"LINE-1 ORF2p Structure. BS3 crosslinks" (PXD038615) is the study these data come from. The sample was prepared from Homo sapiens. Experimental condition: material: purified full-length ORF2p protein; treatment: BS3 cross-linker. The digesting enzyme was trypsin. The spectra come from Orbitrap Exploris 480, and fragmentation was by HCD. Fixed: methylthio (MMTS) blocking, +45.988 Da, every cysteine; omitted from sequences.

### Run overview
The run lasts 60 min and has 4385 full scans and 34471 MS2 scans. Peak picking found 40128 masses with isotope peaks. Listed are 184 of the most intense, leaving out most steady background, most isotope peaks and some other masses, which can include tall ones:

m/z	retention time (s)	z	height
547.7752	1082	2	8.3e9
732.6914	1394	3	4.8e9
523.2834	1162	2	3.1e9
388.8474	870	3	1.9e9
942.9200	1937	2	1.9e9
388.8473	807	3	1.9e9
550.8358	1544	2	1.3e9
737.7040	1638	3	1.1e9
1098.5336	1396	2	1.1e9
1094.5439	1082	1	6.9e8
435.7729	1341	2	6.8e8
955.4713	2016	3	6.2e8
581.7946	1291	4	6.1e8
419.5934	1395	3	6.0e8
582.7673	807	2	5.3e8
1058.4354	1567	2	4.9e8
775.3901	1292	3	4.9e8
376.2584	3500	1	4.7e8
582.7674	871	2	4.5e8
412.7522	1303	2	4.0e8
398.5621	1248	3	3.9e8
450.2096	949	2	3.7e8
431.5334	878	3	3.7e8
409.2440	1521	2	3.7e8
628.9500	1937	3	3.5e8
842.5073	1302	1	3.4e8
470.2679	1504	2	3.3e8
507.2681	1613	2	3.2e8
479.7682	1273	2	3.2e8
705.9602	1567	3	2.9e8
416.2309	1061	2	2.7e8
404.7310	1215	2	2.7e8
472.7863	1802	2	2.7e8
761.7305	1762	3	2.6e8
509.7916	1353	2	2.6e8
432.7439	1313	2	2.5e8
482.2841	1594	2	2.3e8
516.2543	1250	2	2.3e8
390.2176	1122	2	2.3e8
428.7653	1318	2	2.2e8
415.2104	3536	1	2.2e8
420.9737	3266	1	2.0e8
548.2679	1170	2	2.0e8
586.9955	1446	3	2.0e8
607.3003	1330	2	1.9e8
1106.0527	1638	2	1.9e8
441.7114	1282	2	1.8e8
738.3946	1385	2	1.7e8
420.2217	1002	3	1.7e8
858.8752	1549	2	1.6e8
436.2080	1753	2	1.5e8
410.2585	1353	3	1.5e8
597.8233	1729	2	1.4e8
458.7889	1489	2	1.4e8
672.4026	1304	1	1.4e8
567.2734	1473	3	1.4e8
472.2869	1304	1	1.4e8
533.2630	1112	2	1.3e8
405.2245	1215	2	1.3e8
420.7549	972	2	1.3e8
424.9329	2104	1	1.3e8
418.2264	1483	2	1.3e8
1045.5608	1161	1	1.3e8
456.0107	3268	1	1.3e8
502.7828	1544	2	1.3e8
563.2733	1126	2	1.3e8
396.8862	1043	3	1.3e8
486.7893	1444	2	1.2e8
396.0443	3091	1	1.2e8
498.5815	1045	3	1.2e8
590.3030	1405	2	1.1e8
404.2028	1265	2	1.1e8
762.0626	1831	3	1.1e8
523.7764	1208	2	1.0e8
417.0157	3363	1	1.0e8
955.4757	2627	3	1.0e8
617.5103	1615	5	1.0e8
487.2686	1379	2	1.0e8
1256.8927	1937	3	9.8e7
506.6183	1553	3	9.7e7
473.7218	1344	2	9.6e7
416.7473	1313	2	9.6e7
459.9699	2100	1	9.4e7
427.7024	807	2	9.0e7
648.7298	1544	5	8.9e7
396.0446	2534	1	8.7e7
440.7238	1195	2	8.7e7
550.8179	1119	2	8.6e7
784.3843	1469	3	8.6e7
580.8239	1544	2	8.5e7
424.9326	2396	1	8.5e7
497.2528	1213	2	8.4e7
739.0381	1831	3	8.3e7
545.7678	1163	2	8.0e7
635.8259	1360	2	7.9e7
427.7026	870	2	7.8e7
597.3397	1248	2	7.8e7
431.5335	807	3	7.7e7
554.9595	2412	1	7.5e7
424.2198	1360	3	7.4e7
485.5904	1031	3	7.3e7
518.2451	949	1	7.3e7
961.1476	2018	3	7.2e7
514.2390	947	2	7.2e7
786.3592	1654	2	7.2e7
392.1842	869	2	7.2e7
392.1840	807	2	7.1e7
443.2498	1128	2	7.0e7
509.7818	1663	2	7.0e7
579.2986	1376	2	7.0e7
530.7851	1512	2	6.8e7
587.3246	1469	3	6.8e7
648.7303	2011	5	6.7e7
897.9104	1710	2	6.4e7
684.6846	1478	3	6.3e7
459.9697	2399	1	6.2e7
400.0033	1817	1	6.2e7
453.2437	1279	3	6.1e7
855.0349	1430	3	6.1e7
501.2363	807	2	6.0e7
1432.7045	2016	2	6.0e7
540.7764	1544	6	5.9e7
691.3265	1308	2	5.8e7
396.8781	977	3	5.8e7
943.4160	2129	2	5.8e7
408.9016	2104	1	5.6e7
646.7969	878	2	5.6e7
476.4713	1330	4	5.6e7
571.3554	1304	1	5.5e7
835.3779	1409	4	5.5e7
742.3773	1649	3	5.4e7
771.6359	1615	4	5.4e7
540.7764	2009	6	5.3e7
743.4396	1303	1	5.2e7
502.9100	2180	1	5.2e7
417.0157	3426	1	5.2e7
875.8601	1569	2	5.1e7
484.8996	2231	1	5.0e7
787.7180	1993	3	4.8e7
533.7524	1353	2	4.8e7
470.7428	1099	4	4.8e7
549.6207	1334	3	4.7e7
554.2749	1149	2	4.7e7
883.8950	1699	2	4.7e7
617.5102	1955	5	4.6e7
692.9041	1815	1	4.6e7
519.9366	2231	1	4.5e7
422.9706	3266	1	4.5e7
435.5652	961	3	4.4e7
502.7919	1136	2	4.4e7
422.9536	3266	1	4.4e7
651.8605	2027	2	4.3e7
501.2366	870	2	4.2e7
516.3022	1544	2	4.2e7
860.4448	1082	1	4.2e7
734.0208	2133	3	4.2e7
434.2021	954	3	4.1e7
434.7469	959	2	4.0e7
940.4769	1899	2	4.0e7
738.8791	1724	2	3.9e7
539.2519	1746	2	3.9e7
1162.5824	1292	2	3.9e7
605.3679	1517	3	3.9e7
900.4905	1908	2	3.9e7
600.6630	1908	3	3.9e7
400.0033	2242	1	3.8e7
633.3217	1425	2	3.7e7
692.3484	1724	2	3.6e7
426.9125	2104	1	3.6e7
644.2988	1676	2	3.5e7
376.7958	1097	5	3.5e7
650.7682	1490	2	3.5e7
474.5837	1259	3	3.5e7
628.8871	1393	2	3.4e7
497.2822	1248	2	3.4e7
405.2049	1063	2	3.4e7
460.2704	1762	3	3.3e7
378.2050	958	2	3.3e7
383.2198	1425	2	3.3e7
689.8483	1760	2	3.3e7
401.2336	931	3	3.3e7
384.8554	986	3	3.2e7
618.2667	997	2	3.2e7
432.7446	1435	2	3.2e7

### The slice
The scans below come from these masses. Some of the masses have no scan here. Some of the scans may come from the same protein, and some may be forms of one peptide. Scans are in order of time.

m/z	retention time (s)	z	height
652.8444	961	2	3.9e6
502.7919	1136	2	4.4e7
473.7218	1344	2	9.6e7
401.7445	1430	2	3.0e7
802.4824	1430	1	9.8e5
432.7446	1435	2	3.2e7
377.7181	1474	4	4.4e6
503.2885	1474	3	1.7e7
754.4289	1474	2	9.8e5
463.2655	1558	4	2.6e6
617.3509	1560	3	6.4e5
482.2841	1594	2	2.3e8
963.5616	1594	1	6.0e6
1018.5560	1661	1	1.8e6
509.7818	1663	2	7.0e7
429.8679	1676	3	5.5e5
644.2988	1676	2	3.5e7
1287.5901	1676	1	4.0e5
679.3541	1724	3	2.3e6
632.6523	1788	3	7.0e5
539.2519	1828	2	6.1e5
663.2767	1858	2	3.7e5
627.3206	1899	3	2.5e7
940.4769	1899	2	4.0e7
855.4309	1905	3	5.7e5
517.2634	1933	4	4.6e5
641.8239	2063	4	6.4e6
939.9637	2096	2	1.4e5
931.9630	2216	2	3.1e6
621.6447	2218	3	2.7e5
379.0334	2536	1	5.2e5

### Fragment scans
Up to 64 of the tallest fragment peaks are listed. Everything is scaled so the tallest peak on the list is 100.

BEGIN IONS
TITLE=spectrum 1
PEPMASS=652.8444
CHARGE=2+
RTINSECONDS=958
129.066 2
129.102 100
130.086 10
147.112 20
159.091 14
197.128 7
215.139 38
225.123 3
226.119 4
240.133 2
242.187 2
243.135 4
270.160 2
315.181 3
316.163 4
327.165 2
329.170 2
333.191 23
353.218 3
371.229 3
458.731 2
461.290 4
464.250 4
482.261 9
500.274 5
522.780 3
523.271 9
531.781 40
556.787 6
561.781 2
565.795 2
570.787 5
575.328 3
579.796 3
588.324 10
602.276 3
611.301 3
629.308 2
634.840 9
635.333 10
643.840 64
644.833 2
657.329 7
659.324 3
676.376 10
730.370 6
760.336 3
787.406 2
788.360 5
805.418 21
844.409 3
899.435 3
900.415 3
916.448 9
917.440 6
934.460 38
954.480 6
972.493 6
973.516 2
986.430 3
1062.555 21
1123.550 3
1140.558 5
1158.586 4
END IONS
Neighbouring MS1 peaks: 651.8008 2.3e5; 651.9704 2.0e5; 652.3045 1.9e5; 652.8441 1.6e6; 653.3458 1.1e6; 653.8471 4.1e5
Interpretation: unassigned

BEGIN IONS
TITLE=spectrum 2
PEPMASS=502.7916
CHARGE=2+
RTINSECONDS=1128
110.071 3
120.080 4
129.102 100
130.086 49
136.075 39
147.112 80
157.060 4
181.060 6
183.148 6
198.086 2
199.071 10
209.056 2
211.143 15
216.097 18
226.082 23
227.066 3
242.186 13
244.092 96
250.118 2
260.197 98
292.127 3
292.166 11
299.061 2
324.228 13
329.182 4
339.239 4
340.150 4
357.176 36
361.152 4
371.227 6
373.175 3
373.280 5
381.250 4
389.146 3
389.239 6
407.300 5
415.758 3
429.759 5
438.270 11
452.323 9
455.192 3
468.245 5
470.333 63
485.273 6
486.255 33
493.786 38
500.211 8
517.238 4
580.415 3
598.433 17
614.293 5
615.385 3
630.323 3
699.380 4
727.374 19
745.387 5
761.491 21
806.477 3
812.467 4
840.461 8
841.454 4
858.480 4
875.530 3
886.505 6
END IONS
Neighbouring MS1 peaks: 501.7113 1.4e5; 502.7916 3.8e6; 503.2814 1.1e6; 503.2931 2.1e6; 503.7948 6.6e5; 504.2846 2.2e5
Interpretation: ENYKPLLK [0.99]
Protein: LINE-1 retrotransposable element ORF2 protein (O00370)
Ion assignments: y1-H2O 129.102 | y1-NH3 130.086 | imm Y 136.075 | y1 147.112 | internal-PL-CO 183.148 | internal-PL 211.143 | a2 216.097 | b2-H2O 226.082 | b2-NH3 227.066 | y2-H2O 242.186 | b2 244.092 | y2 260.197 | internal-YK 292.166 | internal-PLL 324.228 | internal-KPL 339.239 | y3 373.280 | y6++ 381.250 | b3-H2O 389.146 | y7-NH3++ 429.759 | y7++ 438.270 | y4-H2O 452.323 | y4 470.333 | precursor-H2O++ 493.786 | b4-H2O 517.238 | y5 598.433 | b5-H2O 614.293 | b6-H2O 727.374 | b6 745.387 | y6 761.491 | b7-H2O 840.461 | y7 875.530

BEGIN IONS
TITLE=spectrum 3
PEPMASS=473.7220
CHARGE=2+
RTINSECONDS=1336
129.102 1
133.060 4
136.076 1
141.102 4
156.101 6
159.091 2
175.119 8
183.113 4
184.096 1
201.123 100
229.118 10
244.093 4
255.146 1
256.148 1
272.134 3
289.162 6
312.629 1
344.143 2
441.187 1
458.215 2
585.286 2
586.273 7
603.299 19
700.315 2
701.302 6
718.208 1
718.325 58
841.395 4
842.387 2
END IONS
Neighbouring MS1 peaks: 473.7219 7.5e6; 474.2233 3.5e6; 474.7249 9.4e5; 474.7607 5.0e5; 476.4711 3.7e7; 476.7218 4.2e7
Interpretation: DIDQWNR [0.60]
Protein: LINE-1 retrotransposable element ORF2 protein (O00370), if the peptide is right
Ion assignments: imm W 159.091 | y1 175.119 | a2 201.123 | b2 229.118 | internal-DQ 244.093 | y2-NH3 272.134 | y2 289.162 | b3 344.143 | y3-NH3 458.215 | y4-H2O 585.286 | y4-NH3 586.273 | y4 603.299 | y5-H2O 700.315 | y5-NH3 701.302 | y5 718.325

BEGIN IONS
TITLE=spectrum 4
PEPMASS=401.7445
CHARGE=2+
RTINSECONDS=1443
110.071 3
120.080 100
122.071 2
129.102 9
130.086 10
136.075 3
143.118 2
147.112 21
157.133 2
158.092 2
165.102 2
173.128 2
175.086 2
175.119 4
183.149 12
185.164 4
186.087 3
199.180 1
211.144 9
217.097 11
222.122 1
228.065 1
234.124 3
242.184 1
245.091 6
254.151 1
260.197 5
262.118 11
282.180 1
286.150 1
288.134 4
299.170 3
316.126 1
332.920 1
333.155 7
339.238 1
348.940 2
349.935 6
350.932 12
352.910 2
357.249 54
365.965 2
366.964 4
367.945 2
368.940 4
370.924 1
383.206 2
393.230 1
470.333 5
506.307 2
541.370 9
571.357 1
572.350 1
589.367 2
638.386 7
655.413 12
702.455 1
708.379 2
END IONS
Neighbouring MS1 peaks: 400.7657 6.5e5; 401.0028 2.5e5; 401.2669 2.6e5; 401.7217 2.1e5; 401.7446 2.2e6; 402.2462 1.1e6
Interpretation: FNAIPIK [0.95]
Protein: LINE-1 retrotransposable element ORF2 protein (O00370)
Ion assignments: imm F 120.080 | y1-H2O 129.102 | y1-NH3 130.086 | y1 147.112 | internal-NA-CO 158.092 | internal-IP-CO 183.149 | internal-NA 186.087 | internal-IP 211.144 | a2 234.124 | y2-H2O 242.184 | b2-NH3 245.091 | y2 260.197 | b2 262.118 | internal-AIP 282.180 | internal-NAI 299.170 | b3-NH3 316.126 | b3 333.155 | y3-H2O 339.238 | y3 357.249 | precursor-NH3++ 393.230 | y4 470.333 | y5 541.370 | y6-NH3 638.386 | y6 655.413

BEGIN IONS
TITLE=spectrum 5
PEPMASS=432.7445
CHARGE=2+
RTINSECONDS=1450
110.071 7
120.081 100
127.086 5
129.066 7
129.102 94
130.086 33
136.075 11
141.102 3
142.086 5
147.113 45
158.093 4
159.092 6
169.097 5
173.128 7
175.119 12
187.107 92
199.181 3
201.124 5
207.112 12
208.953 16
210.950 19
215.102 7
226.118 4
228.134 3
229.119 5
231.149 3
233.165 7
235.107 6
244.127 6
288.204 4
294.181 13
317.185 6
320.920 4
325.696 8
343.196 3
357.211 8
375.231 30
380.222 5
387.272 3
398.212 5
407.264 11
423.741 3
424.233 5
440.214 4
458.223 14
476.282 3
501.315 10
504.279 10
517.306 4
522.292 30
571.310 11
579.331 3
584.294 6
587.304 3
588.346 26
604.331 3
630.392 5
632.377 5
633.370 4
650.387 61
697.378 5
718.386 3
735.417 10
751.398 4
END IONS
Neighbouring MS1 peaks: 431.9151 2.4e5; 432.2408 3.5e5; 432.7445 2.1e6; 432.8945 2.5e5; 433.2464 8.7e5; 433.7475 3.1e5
Interpretation: DVKDLFK [0.99]
Protein: LINE-1 retrotransposable element ORF2 protein (O00370)
Ion assignments: imm F 120.081 | y1-H2O 129.102 | y1-NH3 130.086 | y1 147.113 | a2 187.107 | internal-DL-CO 201.124 | b2 215.102 | internal-DL 229.119 | internal-KD 244.127 | y2 294.181 | y5-NH3++ 317.185 | y5++ 325.696 | b3 343.196 | internal-KDL 357.211 | y6++ 375.231 | y3 407.264 | precursor-H2O++ 423.741 | precursor-NH3++ 424.233 | b4-H2O 440.214 | b4 458.223 | y4-H2O 504.279 | y4 522.292 | b5 571.310 | y5-H2O 632.377 | y5 650.387

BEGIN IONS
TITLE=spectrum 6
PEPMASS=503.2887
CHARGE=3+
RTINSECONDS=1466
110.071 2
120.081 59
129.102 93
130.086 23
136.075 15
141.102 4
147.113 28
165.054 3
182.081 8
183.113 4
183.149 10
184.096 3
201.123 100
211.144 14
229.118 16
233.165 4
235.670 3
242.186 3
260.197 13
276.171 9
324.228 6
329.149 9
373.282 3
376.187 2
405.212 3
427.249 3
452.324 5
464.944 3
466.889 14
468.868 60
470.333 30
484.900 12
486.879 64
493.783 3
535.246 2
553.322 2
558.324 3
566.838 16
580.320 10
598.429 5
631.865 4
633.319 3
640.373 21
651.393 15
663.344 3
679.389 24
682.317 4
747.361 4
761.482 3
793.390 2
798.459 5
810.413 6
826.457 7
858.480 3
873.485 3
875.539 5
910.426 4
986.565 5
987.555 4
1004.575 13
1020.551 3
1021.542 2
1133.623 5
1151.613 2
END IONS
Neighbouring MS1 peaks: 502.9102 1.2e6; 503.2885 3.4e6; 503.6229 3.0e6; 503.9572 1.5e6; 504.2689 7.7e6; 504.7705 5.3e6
Relative to scan 2, this peptide measures about 503.28 Da heavier. Shared peaks include scan 2's y1, y2, y3, y4, y5, y6 and y7. Moved by the same mass: that scan's b2 to 747.361 (b6 here).
Interpretation: DLFKENYKPLLK [0.99]
Protein: LINE-1 retrotransposable element ORF2 protein (O00370)
Ion assignments: imm F 120.081 | y1-H2O 129.102 | y1-NH3 130.086 | imm Y 136.075 | y1 147.113 | internal-PL-CO 183.149 | a2 201.123 | internal-PL 211.144 | b2 229.118 | y4++ 235.670 | y2-H2O 242.186 | y2 260.197 | internal-FK 276.171 | internal-PLL 324.228 | y3 373.282 | b3 376.187 | internal-FKE 405.212 | y10+++ 427.249 | y4-H2O 452.324 | y11+++ 464.944 | y4 470.333 | y8-H2O++ 493.783 | y9-NH3++ 558.324 | y9++ 566.838 | y5 598.429 | y10-NH3++ 631.865 | b5 633.319 | y10++ 640.373 | b6 747.361 | y6 761.482 | y7 875.539 | b7 910.426 | y8-H2O 986.565 | y8-NH3 987.555 | y8 1004.575

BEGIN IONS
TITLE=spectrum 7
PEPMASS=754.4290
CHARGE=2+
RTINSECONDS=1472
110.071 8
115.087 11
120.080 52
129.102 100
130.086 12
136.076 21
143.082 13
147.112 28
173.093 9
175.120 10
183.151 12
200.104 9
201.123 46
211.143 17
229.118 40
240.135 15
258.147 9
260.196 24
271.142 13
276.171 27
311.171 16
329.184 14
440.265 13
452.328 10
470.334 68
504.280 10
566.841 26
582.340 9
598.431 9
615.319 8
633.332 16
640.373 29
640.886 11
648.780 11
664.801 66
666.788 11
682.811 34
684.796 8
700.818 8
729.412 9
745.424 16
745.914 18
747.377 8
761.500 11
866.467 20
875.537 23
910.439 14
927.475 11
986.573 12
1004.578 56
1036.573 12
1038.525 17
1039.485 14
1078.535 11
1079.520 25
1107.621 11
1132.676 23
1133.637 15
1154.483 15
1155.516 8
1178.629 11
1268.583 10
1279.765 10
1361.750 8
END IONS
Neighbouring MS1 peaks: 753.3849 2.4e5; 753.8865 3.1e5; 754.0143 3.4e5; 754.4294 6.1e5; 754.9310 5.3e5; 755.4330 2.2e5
Same neutral mass as scan 6, at another charge and at about the same time. Recurring here: that scan's y2, y4, y5, y6, y7, y8, y9++ and y10++.
Interpretation: DLFKENYKPLLK [0.99]
Protein: LINE-1 retrotransposable element ORF2 protein (O00370)
Ion assignments: imm F 120.080 | y1-H2O 129.102 | y1-NH3 130.086 | imm Y 136.076 | y1 147.112 | internal-PL-CO 183.151 | a2 201.123 | internal-PL 211.143 | b2 229.118 | internal-KE-H2O 240.135 | internal-KE 258.147 | y2 260.196 | internal-FK 276.171 | y4 470.334 | b4 504.280 | y9++ 566.841 | y5 598.431 | b5-H2O 615.319 | b5 633.332 | y10++ 640.373 | precursor-H2O++ 745.424 | precursor-NH3++ 745.914 | b6 747.377 | y6 761.500 | y7 875.537 | b7 910.439 | y8-H2O 986.573 | y8 1004.578 | b8 1038.525 | y9 1132.676 | y10 1279.765 | b11 1361.750

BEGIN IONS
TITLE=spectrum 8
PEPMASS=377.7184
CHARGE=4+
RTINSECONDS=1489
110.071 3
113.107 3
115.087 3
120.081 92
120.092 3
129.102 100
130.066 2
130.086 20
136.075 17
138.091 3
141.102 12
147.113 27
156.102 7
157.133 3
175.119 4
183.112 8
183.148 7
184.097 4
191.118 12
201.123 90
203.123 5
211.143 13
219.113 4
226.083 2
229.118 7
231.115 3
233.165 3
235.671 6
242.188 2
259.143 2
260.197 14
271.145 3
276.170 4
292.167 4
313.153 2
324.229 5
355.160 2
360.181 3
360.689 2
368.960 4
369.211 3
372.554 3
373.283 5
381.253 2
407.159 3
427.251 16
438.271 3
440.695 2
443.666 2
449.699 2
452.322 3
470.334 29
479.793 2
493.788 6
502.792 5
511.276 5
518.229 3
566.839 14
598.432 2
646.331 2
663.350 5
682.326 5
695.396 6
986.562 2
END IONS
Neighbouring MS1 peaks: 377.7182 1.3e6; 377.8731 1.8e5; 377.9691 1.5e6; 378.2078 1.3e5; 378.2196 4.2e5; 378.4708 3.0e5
The same neutral mass as scan 6, at another charge and at about the same time. Shared peaks include that scan's y1, y2, y3, y4, y4++, y5, y9++ and y10+++.
Interpretation: DLFKENYKPLLK [0.99]
Protein: LINE-1 retrotransposable element ORF2 protein (O00370)
Ion assignments: imm F 120.081 | y1-H2O 129.102 | y1-NH3 130.086 | imm Y 136.075 | y1 147.113 | internal-PL-CO 183.148 | a2 201.123 | internal-PL 211.143 | b2 229.118 | y4++ 235.671 | y2-H2O 242.188 | y2 260.197 | internal-FK 276.170 | internal-YK 292.167 | internal-PLL 324.229 | y3 373.283 | y6++ 381.253 | internal-ENY 407.159 | y10+++ 427.251 | y7++ 438.271 | y4-H2O 452.322 | y4 470.334 | y8-H2O++ 493.788 | y8++ 502.792 | y9++ 566.839 | y5 598.432 | y8-H2O 986.562

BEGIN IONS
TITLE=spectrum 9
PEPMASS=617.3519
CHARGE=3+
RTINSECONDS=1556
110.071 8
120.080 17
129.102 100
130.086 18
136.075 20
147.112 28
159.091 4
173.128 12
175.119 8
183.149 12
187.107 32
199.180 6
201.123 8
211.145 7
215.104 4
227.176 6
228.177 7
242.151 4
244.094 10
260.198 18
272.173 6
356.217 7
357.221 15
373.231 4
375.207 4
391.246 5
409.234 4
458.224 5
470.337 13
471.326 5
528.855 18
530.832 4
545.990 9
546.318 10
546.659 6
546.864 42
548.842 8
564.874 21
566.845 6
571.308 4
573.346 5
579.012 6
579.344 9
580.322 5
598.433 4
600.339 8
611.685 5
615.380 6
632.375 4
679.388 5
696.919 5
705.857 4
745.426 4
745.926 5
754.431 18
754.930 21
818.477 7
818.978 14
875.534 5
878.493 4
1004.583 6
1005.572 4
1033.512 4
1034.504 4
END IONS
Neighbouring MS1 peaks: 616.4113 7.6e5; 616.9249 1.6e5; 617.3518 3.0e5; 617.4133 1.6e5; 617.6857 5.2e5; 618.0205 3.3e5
Compared with scan 8, this peptide measures about 342.19 Da heavier. Recurring here: scan 8's y1, y2, y4, y5 and y9++. Shifted by that mass: scan 8's b2 to 571.308 (b5 here).
Interpretation: DVKDLFKENYKPLLK [0.99]
Protein: LINE-1 retrotransposable element ORF2 protein (O00370)
Ion assignments: imm F 120.080 | y1-H2O 129.102 | y1-NH3 130.086 | imm Y 136.075 | y1 147.112 | a2 187.107 | b2 215.104 | y2 260.198 | b4 458.224 | y4 470.337 | y13+++ 545.990 | y9++ 566.845 | b5 571.308 | y14+++ 579.012 | y14+++ M+1 579.344 | y5 598.433 | precursor-NH3+++ 611.685 | y11++ 696.919 | y12-H2O++ 745.426 | y12-NH3++ 745.926 | y12++ 754.431 | y12++ M+1 754.930 | y13++ 818.477 | y13++ M+1 818.978 | y7 875.534 | y8 1004.583

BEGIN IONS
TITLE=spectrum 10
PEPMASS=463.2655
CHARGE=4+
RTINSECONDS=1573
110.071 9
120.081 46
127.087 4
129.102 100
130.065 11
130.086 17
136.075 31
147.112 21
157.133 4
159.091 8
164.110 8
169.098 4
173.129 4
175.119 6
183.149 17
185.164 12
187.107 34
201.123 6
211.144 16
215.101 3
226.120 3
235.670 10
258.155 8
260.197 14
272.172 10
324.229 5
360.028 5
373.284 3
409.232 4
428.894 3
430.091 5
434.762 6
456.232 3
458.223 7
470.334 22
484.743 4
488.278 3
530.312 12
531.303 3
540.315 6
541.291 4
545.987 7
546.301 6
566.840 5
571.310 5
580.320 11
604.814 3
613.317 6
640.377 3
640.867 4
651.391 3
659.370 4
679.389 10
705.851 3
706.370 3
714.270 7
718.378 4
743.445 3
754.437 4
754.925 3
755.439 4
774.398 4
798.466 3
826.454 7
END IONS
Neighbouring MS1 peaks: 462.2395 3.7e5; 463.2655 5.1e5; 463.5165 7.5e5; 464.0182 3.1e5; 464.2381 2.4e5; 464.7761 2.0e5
Same neutral mass as scan 9, at another charge and at about the same time. The peaks in common include scan 9's b4, b5, y1, y2, y4, y9++, y12++ and y13+++.
Interpretation: DVKDLFKENYKPLLK [0.99]
Protein: LINE-1 retrotransposable element ORF2 protein (O00370)
Ion assignments: imm F 120.081 | y1-H2O 129.102 | y1-NH3 130.086 | imm Y 136.075 | y1 147.112 | a2 187.107 | b2 215.101 | y4++ 235.670 | y2 260.197 | internal-PLL 324.229 | y3 373.284 | b4 458.223 | y4 470.334 | y13+++ 545.987 | y9++ 566.840 | b5 571.310 | y10++ 640.377 | b6 718.378 | y12++ 754.437

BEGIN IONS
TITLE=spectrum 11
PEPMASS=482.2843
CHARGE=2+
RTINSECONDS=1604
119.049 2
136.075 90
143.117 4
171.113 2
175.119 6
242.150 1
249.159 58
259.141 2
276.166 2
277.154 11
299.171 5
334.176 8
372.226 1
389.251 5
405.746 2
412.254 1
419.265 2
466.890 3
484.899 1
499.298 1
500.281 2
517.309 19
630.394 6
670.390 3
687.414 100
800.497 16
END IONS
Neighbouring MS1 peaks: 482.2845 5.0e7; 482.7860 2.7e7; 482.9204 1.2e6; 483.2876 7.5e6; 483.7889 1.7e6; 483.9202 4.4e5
Interpretation: YLGIQLTR [0.99]
Protein: LINE-1 retrotransposable element ORF2 protein (O00370)
Ion assignments: imm Y 136.075 | internal-LG-CO 143.117 | internal-LG 171.113 | y1 175.119 | internal-IQ 242.150 | a2 249.159 | b2-H2O 259.141 | y2 276.166 | b2 277.154 | internal-GIQ 299.171 | b3 334.176 | y3-NH3 372.226 | y3 389.251 | internal-LGIQ 412.254 | y4-H2O 499.298 | y4-NH3 500.281 | y4 517.309 | y5 630.394 | b6-H2O 670.390 | y6 687.414 | y7 800.497

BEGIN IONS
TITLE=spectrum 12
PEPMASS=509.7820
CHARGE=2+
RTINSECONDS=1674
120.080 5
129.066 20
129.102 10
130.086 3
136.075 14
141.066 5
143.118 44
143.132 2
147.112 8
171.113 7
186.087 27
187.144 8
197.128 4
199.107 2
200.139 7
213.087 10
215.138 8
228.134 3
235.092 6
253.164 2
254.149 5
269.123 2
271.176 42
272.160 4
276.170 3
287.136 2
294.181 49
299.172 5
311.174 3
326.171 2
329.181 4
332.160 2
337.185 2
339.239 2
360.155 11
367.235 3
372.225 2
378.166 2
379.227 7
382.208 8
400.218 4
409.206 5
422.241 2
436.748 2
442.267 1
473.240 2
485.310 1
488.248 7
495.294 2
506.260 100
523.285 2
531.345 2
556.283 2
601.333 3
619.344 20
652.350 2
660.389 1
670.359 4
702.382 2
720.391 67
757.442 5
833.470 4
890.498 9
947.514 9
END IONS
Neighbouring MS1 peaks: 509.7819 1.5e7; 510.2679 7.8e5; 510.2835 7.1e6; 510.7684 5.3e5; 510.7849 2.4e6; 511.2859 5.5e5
Interpretation: AGGITLPDFK [0.99]
Protein: LINE-1 retrotransposable element ORF2 protein (O00370)
Ion assignments: imm F 120.080 | b2 129.066 | y1-H2O 129.102 | y1-NH3 130.086 | internal-GI-CO 143.118 | y1 147.112 | internal-GI 171.113 | b3 186.087 | internal-IT-CO 187.144 | internal-IT-H2O 197.128 | internal-PD 213.087 | internal-IT 215.138 | internal-GGI 228.134 | internal-GIT-H2O 254.149 | a4 271.176 | internal-GIT 272.160 | y2-H2O 276.170 | y2 294.181 | b4 299.172 | internal-LPD 326.171 | internal-GGIT 329.181 | internal-PDF 360.155 | a5 372.225 | b5-H2O 382.208 | b5 400.218 | y3 409.206 | y8-H2O++ 436.748 | internal-LPDF 473.240 | y4-H2O 488.248 | b6-H2O 495.294 | y4 506.260 | y5-H2O 601.333 | y5 619.344 | y6-H2O 702.382 | y6 720.391 | y7 833.470 | y8 890.498 | y9 947.514

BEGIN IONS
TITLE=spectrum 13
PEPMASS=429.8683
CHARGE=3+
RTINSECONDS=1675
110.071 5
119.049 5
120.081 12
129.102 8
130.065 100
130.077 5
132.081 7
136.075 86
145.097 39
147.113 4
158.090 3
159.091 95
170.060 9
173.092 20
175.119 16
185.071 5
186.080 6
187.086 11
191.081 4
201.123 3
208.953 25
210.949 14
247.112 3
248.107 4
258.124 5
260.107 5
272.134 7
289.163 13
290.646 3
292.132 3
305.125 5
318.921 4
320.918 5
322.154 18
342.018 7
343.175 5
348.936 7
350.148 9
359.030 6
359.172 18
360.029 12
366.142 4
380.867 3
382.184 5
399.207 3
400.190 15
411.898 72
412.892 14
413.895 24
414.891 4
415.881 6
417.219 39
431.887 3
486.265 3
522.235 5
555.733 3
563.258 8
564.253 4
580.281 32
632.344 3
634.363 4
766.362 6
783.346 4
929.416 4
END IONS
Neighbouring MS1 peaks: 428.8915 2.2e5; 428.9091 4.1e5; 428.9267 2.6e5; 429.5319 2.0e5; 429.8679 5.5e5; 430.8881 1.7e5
Interpretation: TAWYWYQNR [0.99]
Protein: LINE-1 retrotransposable element ORF2 protein (O00370)
Ion assignments: imm Y 136.075 | a2 145.097 | y1-NH3 158.090 | imm W 159.091 | b2 173.092 | y1 175.119 | internal-AW 258.124 | y2-NH3 272.134 | y2 289.163 | y4++ 290.646 | internal-WY-CO 322.154 | internal-WY 350.148 | b3 359.172 | y3-H2O 399.207 | y3-NH3 400.190 | y3 417.219 | b4 522.235 | y4-NH3 563.258 | y4 580.281 | y5 766.362 | y6 929.416

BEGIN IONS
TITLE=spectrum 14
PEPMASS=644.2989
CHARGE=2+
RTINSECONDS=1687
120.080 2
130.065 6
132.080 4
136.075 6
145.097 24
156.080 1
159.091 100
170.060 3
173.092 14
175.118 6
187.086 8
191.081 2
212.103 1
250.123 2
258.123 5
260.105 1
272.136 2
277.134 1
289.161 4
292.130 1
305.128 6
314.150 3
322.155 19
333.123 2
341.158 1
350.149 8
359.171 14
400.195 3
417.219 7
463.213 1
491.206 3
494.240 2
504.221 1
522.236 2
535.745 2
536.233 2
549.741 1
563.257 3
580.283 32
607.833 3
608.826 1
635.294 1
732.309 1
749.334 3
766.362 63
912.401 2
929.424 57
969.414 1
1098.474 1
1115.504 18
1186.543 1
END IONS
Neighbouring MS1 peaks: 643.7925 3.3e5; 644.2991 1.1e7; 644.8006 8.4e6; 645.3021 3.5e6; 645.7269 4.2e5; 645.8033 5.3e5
Same neutral mass as scan 13, at another charge and at about the same time. Recurring here: scan 13's b3, b4, y1, y2, y3, y4, y5 and y6.
Interpretation: TAWYWYQNR [0.99]
Protein: LINE-1 retrotransposable element ORF2 protein (O00370)
Ion assignments: imm Y 136.075 | a2 145.097 | imm W 159.091 | b2 173.092 | y1 175.118 | internal-AW 258.123 | y2-NH3 272.136 | y2 289.161 | internal-YQ 292.130 | internal-WY-CO 322.155 | b3-H2O 341.158 | internal-WY 350.149 | b3 359.171 | y3-NH3 400.195 | y3 417.219 | a4 494.240 | b4-H2O 504.221 | b4 522.236 | y7-NH3++ 549.741 | y4-NH3 563.257 | y4 580.283 | precursor-H2O++ 635.294 | y5-NH3 749.334 | y5 766.362 | y6-NH3 912.401 | y6 929.424 | y7-NH3 1098.474 | y7 1115.504 | y8 1186.543

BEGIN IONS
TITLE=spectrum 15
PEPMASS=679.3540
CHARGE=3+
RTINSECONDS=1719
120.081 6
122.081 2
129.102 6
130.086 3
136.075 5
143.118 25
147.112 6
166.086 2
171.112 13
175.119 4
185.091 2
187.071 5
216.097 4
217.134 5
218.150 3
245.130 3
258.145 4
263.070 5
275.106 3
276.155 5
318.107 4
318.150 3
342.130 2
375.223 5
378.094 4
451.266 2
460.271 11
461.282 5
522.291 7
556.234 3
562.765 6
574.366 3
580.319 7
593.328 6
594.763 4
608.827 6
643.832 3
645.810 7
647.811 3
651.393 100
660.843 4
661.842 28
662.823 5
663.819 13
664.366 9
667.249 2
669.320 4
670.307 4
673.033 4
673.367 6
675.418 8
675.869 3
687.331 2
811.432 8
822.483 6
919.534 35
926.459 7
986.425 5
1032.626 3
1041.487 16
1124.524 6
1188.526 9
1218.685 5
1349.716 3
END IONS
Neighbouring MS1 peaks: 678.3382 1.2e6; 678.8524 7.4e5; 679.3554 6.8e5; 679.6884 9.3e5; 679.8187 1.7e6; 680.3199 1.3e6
Interpretation: QTESQIMGELPFTIASKR [0.99]
Protein: LINE-1 retrotransposable element ORF2 protein (O00370)
Ion assignments: imm F 120.081 | y1 175.119 | b3-NH3 342.130 | y8-H2O++ 451.266 | y8++ 460.271 | y4 461.282 | b5-H2O 556.234 | y5 574.366 | b6-H2O 669.320 | b6-NH3 670.307 | y6 675.418 | b6 687.331 | y7 822.483 | y8 919.534 | b9-H2O 986.425 | y9 1032.626 | y11 1218.685 | y12 1349.716
Another precursor seems to contribute: AVM[+15.9949]DDFAAFVEK, charge 2, m/z 679.82; its peaks: y1 147.112 | b2 171.112 | y2 276.155 | b3 318.150 | y3 375.223 | y4 522.291 | y5 593.328 | y6 664.366 | y7 811.432 | y8 926.459 | y9 1041.487 | y10 1188.526

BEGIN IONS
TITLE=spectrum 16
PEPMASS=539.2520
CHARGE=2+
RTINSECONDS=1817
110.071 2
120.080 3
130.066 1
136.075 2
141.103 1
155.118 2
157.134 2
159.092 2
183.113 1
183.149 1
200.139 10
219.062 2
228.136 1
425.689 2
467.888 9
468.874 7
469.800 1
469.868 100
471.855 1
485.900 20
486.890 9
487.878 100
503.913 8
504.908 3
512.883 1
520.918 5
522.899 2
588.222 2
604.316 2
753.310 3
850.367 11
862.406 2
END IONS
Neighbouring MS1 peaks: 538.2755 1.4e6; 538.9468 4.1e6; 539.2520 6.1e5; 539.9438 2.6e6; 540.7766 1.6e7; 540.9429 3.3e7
Interpretation: NIPCSWVGR [0.90]
Protein: LINE-1 retrotransposable element ORF2 protein (O00370)
Ion assignments: imm W 159.092 | a2 200.139 | b2 228.136 | y7++ 425.689 | y5 604.316 | y6 753.310 | y7 850.367

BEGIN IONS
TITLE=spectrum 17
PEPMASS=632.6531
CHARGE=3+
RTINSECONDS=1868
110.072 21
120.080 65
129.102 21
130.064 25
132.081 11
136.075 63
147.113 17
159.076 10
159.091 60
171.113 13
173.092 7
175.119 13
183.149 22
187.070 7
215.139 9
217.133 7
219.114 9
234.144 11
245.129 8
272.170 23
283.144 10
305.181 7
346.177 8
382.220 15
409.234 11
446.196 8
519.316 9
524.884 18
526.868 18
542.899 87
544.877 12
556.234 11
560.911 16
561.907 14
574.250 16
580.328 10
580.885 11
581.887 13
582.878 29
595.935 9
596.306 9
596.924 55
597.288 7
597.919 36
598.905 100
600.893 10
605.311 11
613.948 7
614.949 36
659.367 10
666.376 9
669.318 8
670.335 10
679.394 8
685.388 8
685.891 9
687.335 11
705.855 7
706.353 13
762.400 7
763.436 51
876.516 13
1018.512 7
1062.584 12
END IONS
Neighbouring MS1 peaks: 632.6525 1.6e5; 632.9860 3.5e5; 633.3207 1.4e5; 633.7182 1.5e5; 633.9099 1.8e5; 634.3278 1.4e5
Interpretation: QTESQIM[+15.9949]GELPFTIASK [0.99]
Protein: LINE-1 retrotransposable element ORF2 protein (O00370)
Ion assignments: imm F 120.080 | y1-H2O 129.102 | y1 147.113 | y2 234.144 | y3 305.181 | internal-PFT 346.177 | y7++ 382.220 | b4 446.196 | y5 519.316 | b5-H2O 556.234 | b5 574.250 | y11-H2O++ 596.306 | y11++ 605.311 | y6 666.376 | b6-H2O 669.318 | b6 687.335 | y7 763.436 | y8 876.516 | y10 1062.584

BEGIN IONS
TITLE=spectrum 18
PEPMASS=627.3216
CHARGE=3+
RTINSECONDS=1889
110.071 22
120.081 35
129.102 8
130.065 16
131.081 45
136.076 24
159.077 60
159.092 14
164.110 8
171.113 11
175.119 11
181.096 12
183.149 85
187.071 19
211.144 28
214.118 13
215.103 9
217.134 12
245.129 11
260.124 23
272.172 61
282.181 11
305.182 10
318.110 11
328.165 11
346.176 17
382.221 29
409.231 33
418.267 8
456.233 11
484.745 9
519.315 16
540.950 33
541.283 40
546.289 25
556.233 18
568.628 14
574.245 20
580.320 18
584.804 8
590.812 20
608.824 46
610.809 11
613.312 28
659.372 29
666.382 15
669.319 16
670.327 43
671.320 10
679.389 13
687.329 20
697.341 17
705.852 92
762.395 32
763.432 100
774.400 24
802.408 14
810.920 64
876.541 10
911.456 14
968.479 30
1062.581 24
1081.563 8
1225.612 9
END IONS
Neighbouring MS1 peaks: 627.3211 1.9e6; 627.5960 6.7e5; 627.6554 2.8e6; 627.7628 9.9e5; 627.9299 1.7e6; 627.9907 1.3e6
Against scan 17, this peptide measures about 15.99 Da lighter. The peaks in common include scan 17's b5, b6, y3, y5, y6, y7, y7++ and y10.
Interpretation: QTESQIMGELPFTIASK [0.99]
Protein: LINE-1 retrotransposable element ORF2 protein (O00370)
Ion assignments: imm F 120.081 | y1-H2O 129.102 | y3 305.182 | y7++ 382.221 | y4 418.267 | y5 519.315 | b5-H2O 556.233 | b5 574.245 | y6 666.382 | b6-H2O 669.319 | b6 687.329 | y7 763.432 | y10 1062.581

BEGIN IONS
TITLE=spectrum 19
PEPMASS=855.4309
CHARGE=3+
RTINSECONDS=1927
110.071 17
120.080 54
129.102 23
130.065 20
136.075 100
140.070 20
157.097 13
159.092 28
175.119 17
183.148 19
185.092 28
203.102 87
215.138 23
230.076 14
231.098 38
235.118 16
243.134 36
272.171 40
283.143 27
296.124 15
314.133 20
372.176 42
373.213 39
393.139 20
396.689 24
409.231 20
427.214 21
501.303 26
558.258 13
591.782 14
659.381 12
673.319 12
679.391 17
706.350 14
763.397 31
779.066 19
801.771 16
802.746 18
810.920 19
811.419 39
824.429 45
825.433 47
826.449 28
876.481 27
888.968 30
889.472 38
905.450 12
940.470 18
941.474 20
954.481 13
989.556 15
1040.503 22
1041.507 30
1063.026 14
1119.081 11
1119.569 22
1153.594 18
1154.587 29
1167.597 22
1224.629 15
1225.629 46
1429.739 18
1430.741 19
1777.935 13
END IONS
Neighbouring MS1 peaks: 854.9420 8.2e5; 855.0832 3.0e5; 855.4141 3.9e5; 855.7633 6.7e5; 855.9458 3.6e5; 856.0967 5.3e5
Interpretation: TEPSEIMPHIYNYLIFDKPEK [0.99]
Protein: LINE-1 retrotransposable element ORF2 protein (O00370)
Ion assignments: imm H 110.071 | imm F 120.080 | y1-H2O 129.102 | imm Y 136.075 | a2 203.102 | b2 231.098 | internal-EPS-H2O 296.124 | internal-EPS 314.133 | y3 373.213 | y4 501.303 | internal-PSEIM 558.258 | y6 763.397 | y7 876.481 | y14++ 888.968 | y14++ M+1 889.472 | y15++ 954.481 | y8 989.556 | y18++ 1119.081 | y19++ 1167.597 | y11 1429.739 | y11 M+1 1430.741
Another precursor seems to contribute: LEEIALTDPYFIER, charge 2, m/z 854.94; its peaks: y1 175.119 | b2 243.134 | b3 372.176 | y6 824.429 | y8 1040.503 | y9 1153.594 | y10 1224.629

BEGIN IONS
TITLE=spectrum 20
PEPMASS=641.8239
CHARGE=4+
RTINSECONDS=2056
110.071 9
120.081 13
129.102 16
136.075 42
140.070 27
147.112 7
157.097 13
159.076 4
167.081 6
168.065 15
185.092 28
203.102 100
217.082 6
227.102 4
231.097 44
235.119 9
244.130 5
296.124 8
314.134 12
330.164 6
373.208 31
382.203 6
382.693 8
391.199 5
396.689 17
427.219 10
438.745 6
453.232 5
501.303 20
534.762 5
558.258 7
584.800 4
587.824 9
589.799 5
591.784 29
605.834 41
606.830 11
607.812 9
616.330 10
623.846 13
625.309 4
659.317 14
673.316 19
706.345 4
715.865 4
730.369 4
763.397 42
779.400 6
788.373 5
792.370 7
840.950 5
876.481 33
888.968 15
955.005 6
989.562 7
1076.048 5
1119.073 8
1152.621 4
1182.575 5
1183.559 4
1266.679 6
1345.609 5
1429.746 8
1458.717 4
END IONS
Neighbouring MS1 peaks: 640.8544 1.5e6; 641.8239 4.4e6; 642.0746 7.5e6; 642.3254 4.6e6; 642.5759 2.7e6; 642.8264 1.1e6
Same neutral mass as scan 19, at another charge, but 2 min later. Shared peaks include that scan's y3, y4, y6, y7, y8, y11, y14++ and y18++.
Interpretation: TEPSEIMPHIYNYLIFDKPEK [0.99]
Protein: LINE-1 retrotransposable element ORF2 protein (O00370)
Ion assignments: imm H 110.071 | imm F 120.081 | y1-H2O 129.102 | imm Y 136.075 | y1 147.112 | internal-PS-CO 157.097 | internal-PS-H2O 167.081 | internal-PS 185.092 | a2 203.102 | internal-SE 217.082 | internal-EP 227.102 | b2 231.097 | internal-PH 235.119 | internal-DK 244.130 | internal-EPS-H2O 296.124 | internal-EPS 314.134 | internal-SEI 330.164 | y3 373.208 | y6++ 382.203 | internal-IYN 391.199 | internal-PSEI 427.219 | y7++ 438.745 | y4 501.303 | internal-PSEIM 558.258 | y5 616.330 | internal-PHIYN 625.309 | y6 763.397 | internal-PHIYNY 788.373 | y7 876.481 | y14++ 888.968 | y8 989.562 | y18++ 1119.073 | y9 1152.621 | y10 1266.679 | y11 1429.746

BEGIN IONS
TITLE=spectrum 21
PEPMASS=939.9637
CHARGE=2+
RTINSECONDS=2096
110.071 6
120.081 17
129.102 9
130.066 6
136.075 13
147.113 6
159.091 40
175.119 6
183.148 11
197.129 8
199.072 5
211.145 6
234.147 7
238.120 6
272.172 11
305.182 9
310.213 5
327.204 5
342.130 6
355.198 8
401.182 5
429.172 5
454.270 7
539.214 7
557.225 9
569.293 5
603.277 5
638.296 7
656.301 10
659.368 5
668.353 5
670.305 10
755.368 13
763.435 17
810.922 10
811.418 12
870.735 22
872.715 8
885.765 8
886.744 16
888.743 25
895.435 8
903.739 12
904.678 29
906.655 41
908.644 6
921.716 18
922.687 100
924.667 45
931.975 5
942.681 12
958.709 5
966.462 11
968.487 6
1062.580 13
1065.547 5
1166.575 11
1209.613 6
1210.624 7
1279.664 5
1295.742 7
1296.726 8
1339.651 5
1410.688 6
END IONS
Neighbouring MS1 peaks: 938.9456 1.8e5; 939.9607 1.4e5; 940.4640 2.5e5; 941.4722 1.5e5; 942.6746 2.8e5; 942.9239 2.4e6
Compared with scan 17, the neutral mass is about 17.02 Da lighter. Shared peaks include scan 17's y1, y2, y3, y7 and y10. Moved by the same mass: that scan's b5 to 557.225, b6 to 670.305.
Interpretation: [-17.0265]-QTESQIM[+15.9949]GELPFTIASK [0.90]
Protein: LINE-1 retrotransposable element ORF2 protein (O00370)
Ion assignments: imm F 120.081 | y1-H2O 129.102 | y1 147.113 | y2 234.147 | y3 305.182 | b3 342.130 | b5-H2O 539.214 | b5 557.225 | b6 670.305 | y7 763.435 | y10 1062.580 | y11 1209.613 | y11 M+1 1210.624

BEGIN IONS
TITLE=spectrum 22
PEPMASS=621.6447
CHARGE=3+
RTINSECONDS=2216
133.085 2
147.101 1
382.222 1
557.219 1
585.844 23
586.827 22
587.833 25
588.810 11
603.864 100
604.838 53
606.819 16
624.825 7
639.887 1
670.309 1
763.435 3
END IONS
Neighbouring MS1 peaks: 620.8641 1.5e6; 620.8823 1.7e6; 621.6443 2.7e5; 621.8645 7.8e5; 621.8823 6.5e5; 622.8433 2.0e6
Compared with scan 21, the neutral mass is about 16.00 Da lighter. Shared peaks include that scan's b5, b6 and y7.
Interpretation: [-17.0265]-QTESQIMGELPFTIASK [0.60]
Protein: LINE-1 retrotransposable element ORF2 protein (O00370), if the peptide is right
Ion assignments: y7++ 382.222 | b5 557.219 | y11-NH3++ 588.810 | b6 670.309 | y7 763.435

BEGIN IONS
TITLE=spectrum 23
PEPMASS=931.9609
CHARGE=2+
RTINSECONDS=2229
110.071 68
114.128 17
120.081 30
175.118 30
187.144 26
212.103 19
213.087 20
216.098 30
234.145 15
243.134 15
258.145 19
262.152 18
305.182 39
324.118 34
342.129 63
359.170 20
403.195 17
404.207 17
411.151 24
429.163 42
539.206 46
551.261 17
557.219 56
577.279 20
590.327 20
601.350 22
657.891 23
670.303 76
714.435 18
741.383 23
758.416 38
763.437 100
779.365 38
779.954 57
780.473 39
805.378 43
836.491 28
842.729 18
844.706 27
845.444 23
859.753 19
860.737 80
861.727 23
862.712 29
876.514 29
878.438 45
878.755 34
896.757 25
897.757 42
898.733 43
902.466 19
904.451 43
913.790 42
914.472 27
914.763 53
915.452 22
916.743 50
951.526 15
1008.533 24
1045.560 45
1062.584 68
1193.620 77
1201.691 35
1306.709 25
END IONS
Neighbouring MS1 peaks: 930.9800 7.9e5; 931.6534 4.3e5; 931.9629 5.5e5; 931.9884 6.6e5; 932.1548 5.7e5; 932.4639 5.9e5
Relative to scan 21, the neutral mass is about 16.01 Da lighter. Shared peaks include scan 21's b3, b5, b6, y2, y3, y7 and y10. Shifted by that mass: that scan's y11 to 1193.620.
Interpretation: [-17.0265]-QTESQIMGELPFTIASK [0.99]
Protein: LINE-1 retrotransposable element ORF2 protein (O00370)
Ion assignments: imm F 120.081 | b2 213.087 | y2 234.145 | y3 305.182 | b3-H2O 324.118 | b3 342.129 | b4-H2O 411.151 | b4 429.163 | b5-H2O 539.206 | b5 557.219 | b6 670.303 | y7 763.437 | y8 876.514 | y10-NH3 1045.560 | y10 1062.584 | y11 1193.620 | y12 1306.709

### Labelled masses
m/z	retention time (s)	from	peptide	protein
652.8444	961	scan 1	unknown	-
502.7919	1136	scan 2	ENYKPLLK	LINE-1 retrotransposable element ORF2 protein (O00370)
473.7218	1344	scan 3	DIDQWNR (uncertain)	LINE-1 retrotransposable element ORF2 protein (O00370), if the peptide is right
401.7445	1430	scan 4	FNAIPIK	LINE-1 retrotransposable element ORF2 protein (O00370)
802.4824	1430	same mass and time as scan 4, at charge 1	FNAIPIK	LINE-1 retrotransposable element ORF2 protein (O00370)
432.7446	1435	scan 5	DVKDLFK	LINE-1 retrotransposable element ORF2 protein (O00370)
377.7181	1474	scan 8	DLFKENYKPLLK	LINE-1 retrotransposable element ORF2 protein (O00370)
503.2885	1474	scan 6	DLFKENYKPLLK	LINE-1 retrotransposable element ORF2 protein (O00370)
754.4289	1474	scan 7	DLFKENYKPLLK	LINE-1 retrotransposable element ORF2 protein (O00370)
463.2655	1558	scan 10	DVKDLFKENYKPLLK	LINE-1 retrotransposable element ORF2 protein (O00370)
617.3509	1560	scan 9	DVKDLFKENYKPLLK	LINE-1 retrotransposable element ORF2 protein (O00370)
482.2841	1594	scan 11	YLGIQLTR	LINE-1 retrotransposable element ORF2 protein (O00370)
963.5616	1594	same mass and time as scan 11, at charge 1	YLGIQLTR	LINE-1 retrotransposable element ORF2 protein (O00370)
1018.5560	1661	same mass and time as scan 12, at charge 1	AGGITLPDFK	LINE-1 retrotransposable element ORF2 protein (O00370)
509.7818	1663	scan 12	AGGITLPDFK	LINE-1 retrotransposable element ORF2 protein (O00370)
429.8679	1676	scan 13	TAWYWYQNR	LINE-1 retrotransposable element ORF2 protein (O00370)
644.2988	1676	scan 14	TAWYWYQNR	LINE-1 retrotransposable element ORF2 protein (O00370)
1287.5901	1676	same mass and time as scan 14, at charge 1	TAWYWYQNR	LINE-1 retrotransposable element ORF2 protein (O00370)
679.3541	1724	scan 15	QTESQIMGELPFTIASKR	LINE-1 retrotransposable element ORF2 protein (O00370)
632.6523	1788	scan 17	QTESQIM[+15.9949]GELPFTIASK	LINE-1 retrotransposable element ORF2 protein (O00370)
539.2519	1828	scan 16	NIPCSWVGR	LINE-1 retrotransposable element ORF2 protein (O00370)
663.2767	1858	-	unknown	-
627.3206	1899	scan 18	QTESQIMGELPFTIASK	LINE-1 retrotransposable element ORF2 protein (O00370)
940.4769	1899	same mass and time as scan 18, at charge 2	QTESQIMGELPFTIASK	LINE-1 retrotransposable element ORF2 protein (O00370)
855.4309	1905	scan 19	TEPSEIMPHIYNYLIFDKPEK	LINE-1 retrotransposable element ORF2 protein (O00370)
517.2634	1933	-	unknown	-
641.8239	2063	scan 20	TEPSEIMPHIYNYLIFDKPEK	LINE-1 retrotransposable element ORF2 protein (O00370)
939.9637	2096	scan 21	[-17.0265]-QTESQIM[+15.9949]GELPFTIASK	LINE-1 retrotransposable element ORF2 protein (O00370)
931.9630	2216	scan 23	[-17.0265]-QTESQIMGELPFTIASK	LINE-1 retrotransposable element ORF2 protein (O00370)
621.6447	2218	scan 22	[-17.0265]-QTESQIMGELPFTIASK (uncertain)	LINE-1 retrotransposable element ORF2 protein (O00370), if the peptide is right
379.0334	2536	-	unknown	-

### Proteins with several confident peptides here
- Scans 2, 4, 5, 6, 7, 8, 9, 10, 11, 12, 13, 14, 15, 16, 17, 18, 19, 20, 21 and 23: 12 peptides of LINE-1 retrotransposable element ORF2 protein (O00370). These scans cover residues 748-765, 768-790, 801-809, 825-831, 867-876, 886-894 and 902-922 of its 1275 residues. Scans 3 and 22 may belong here too.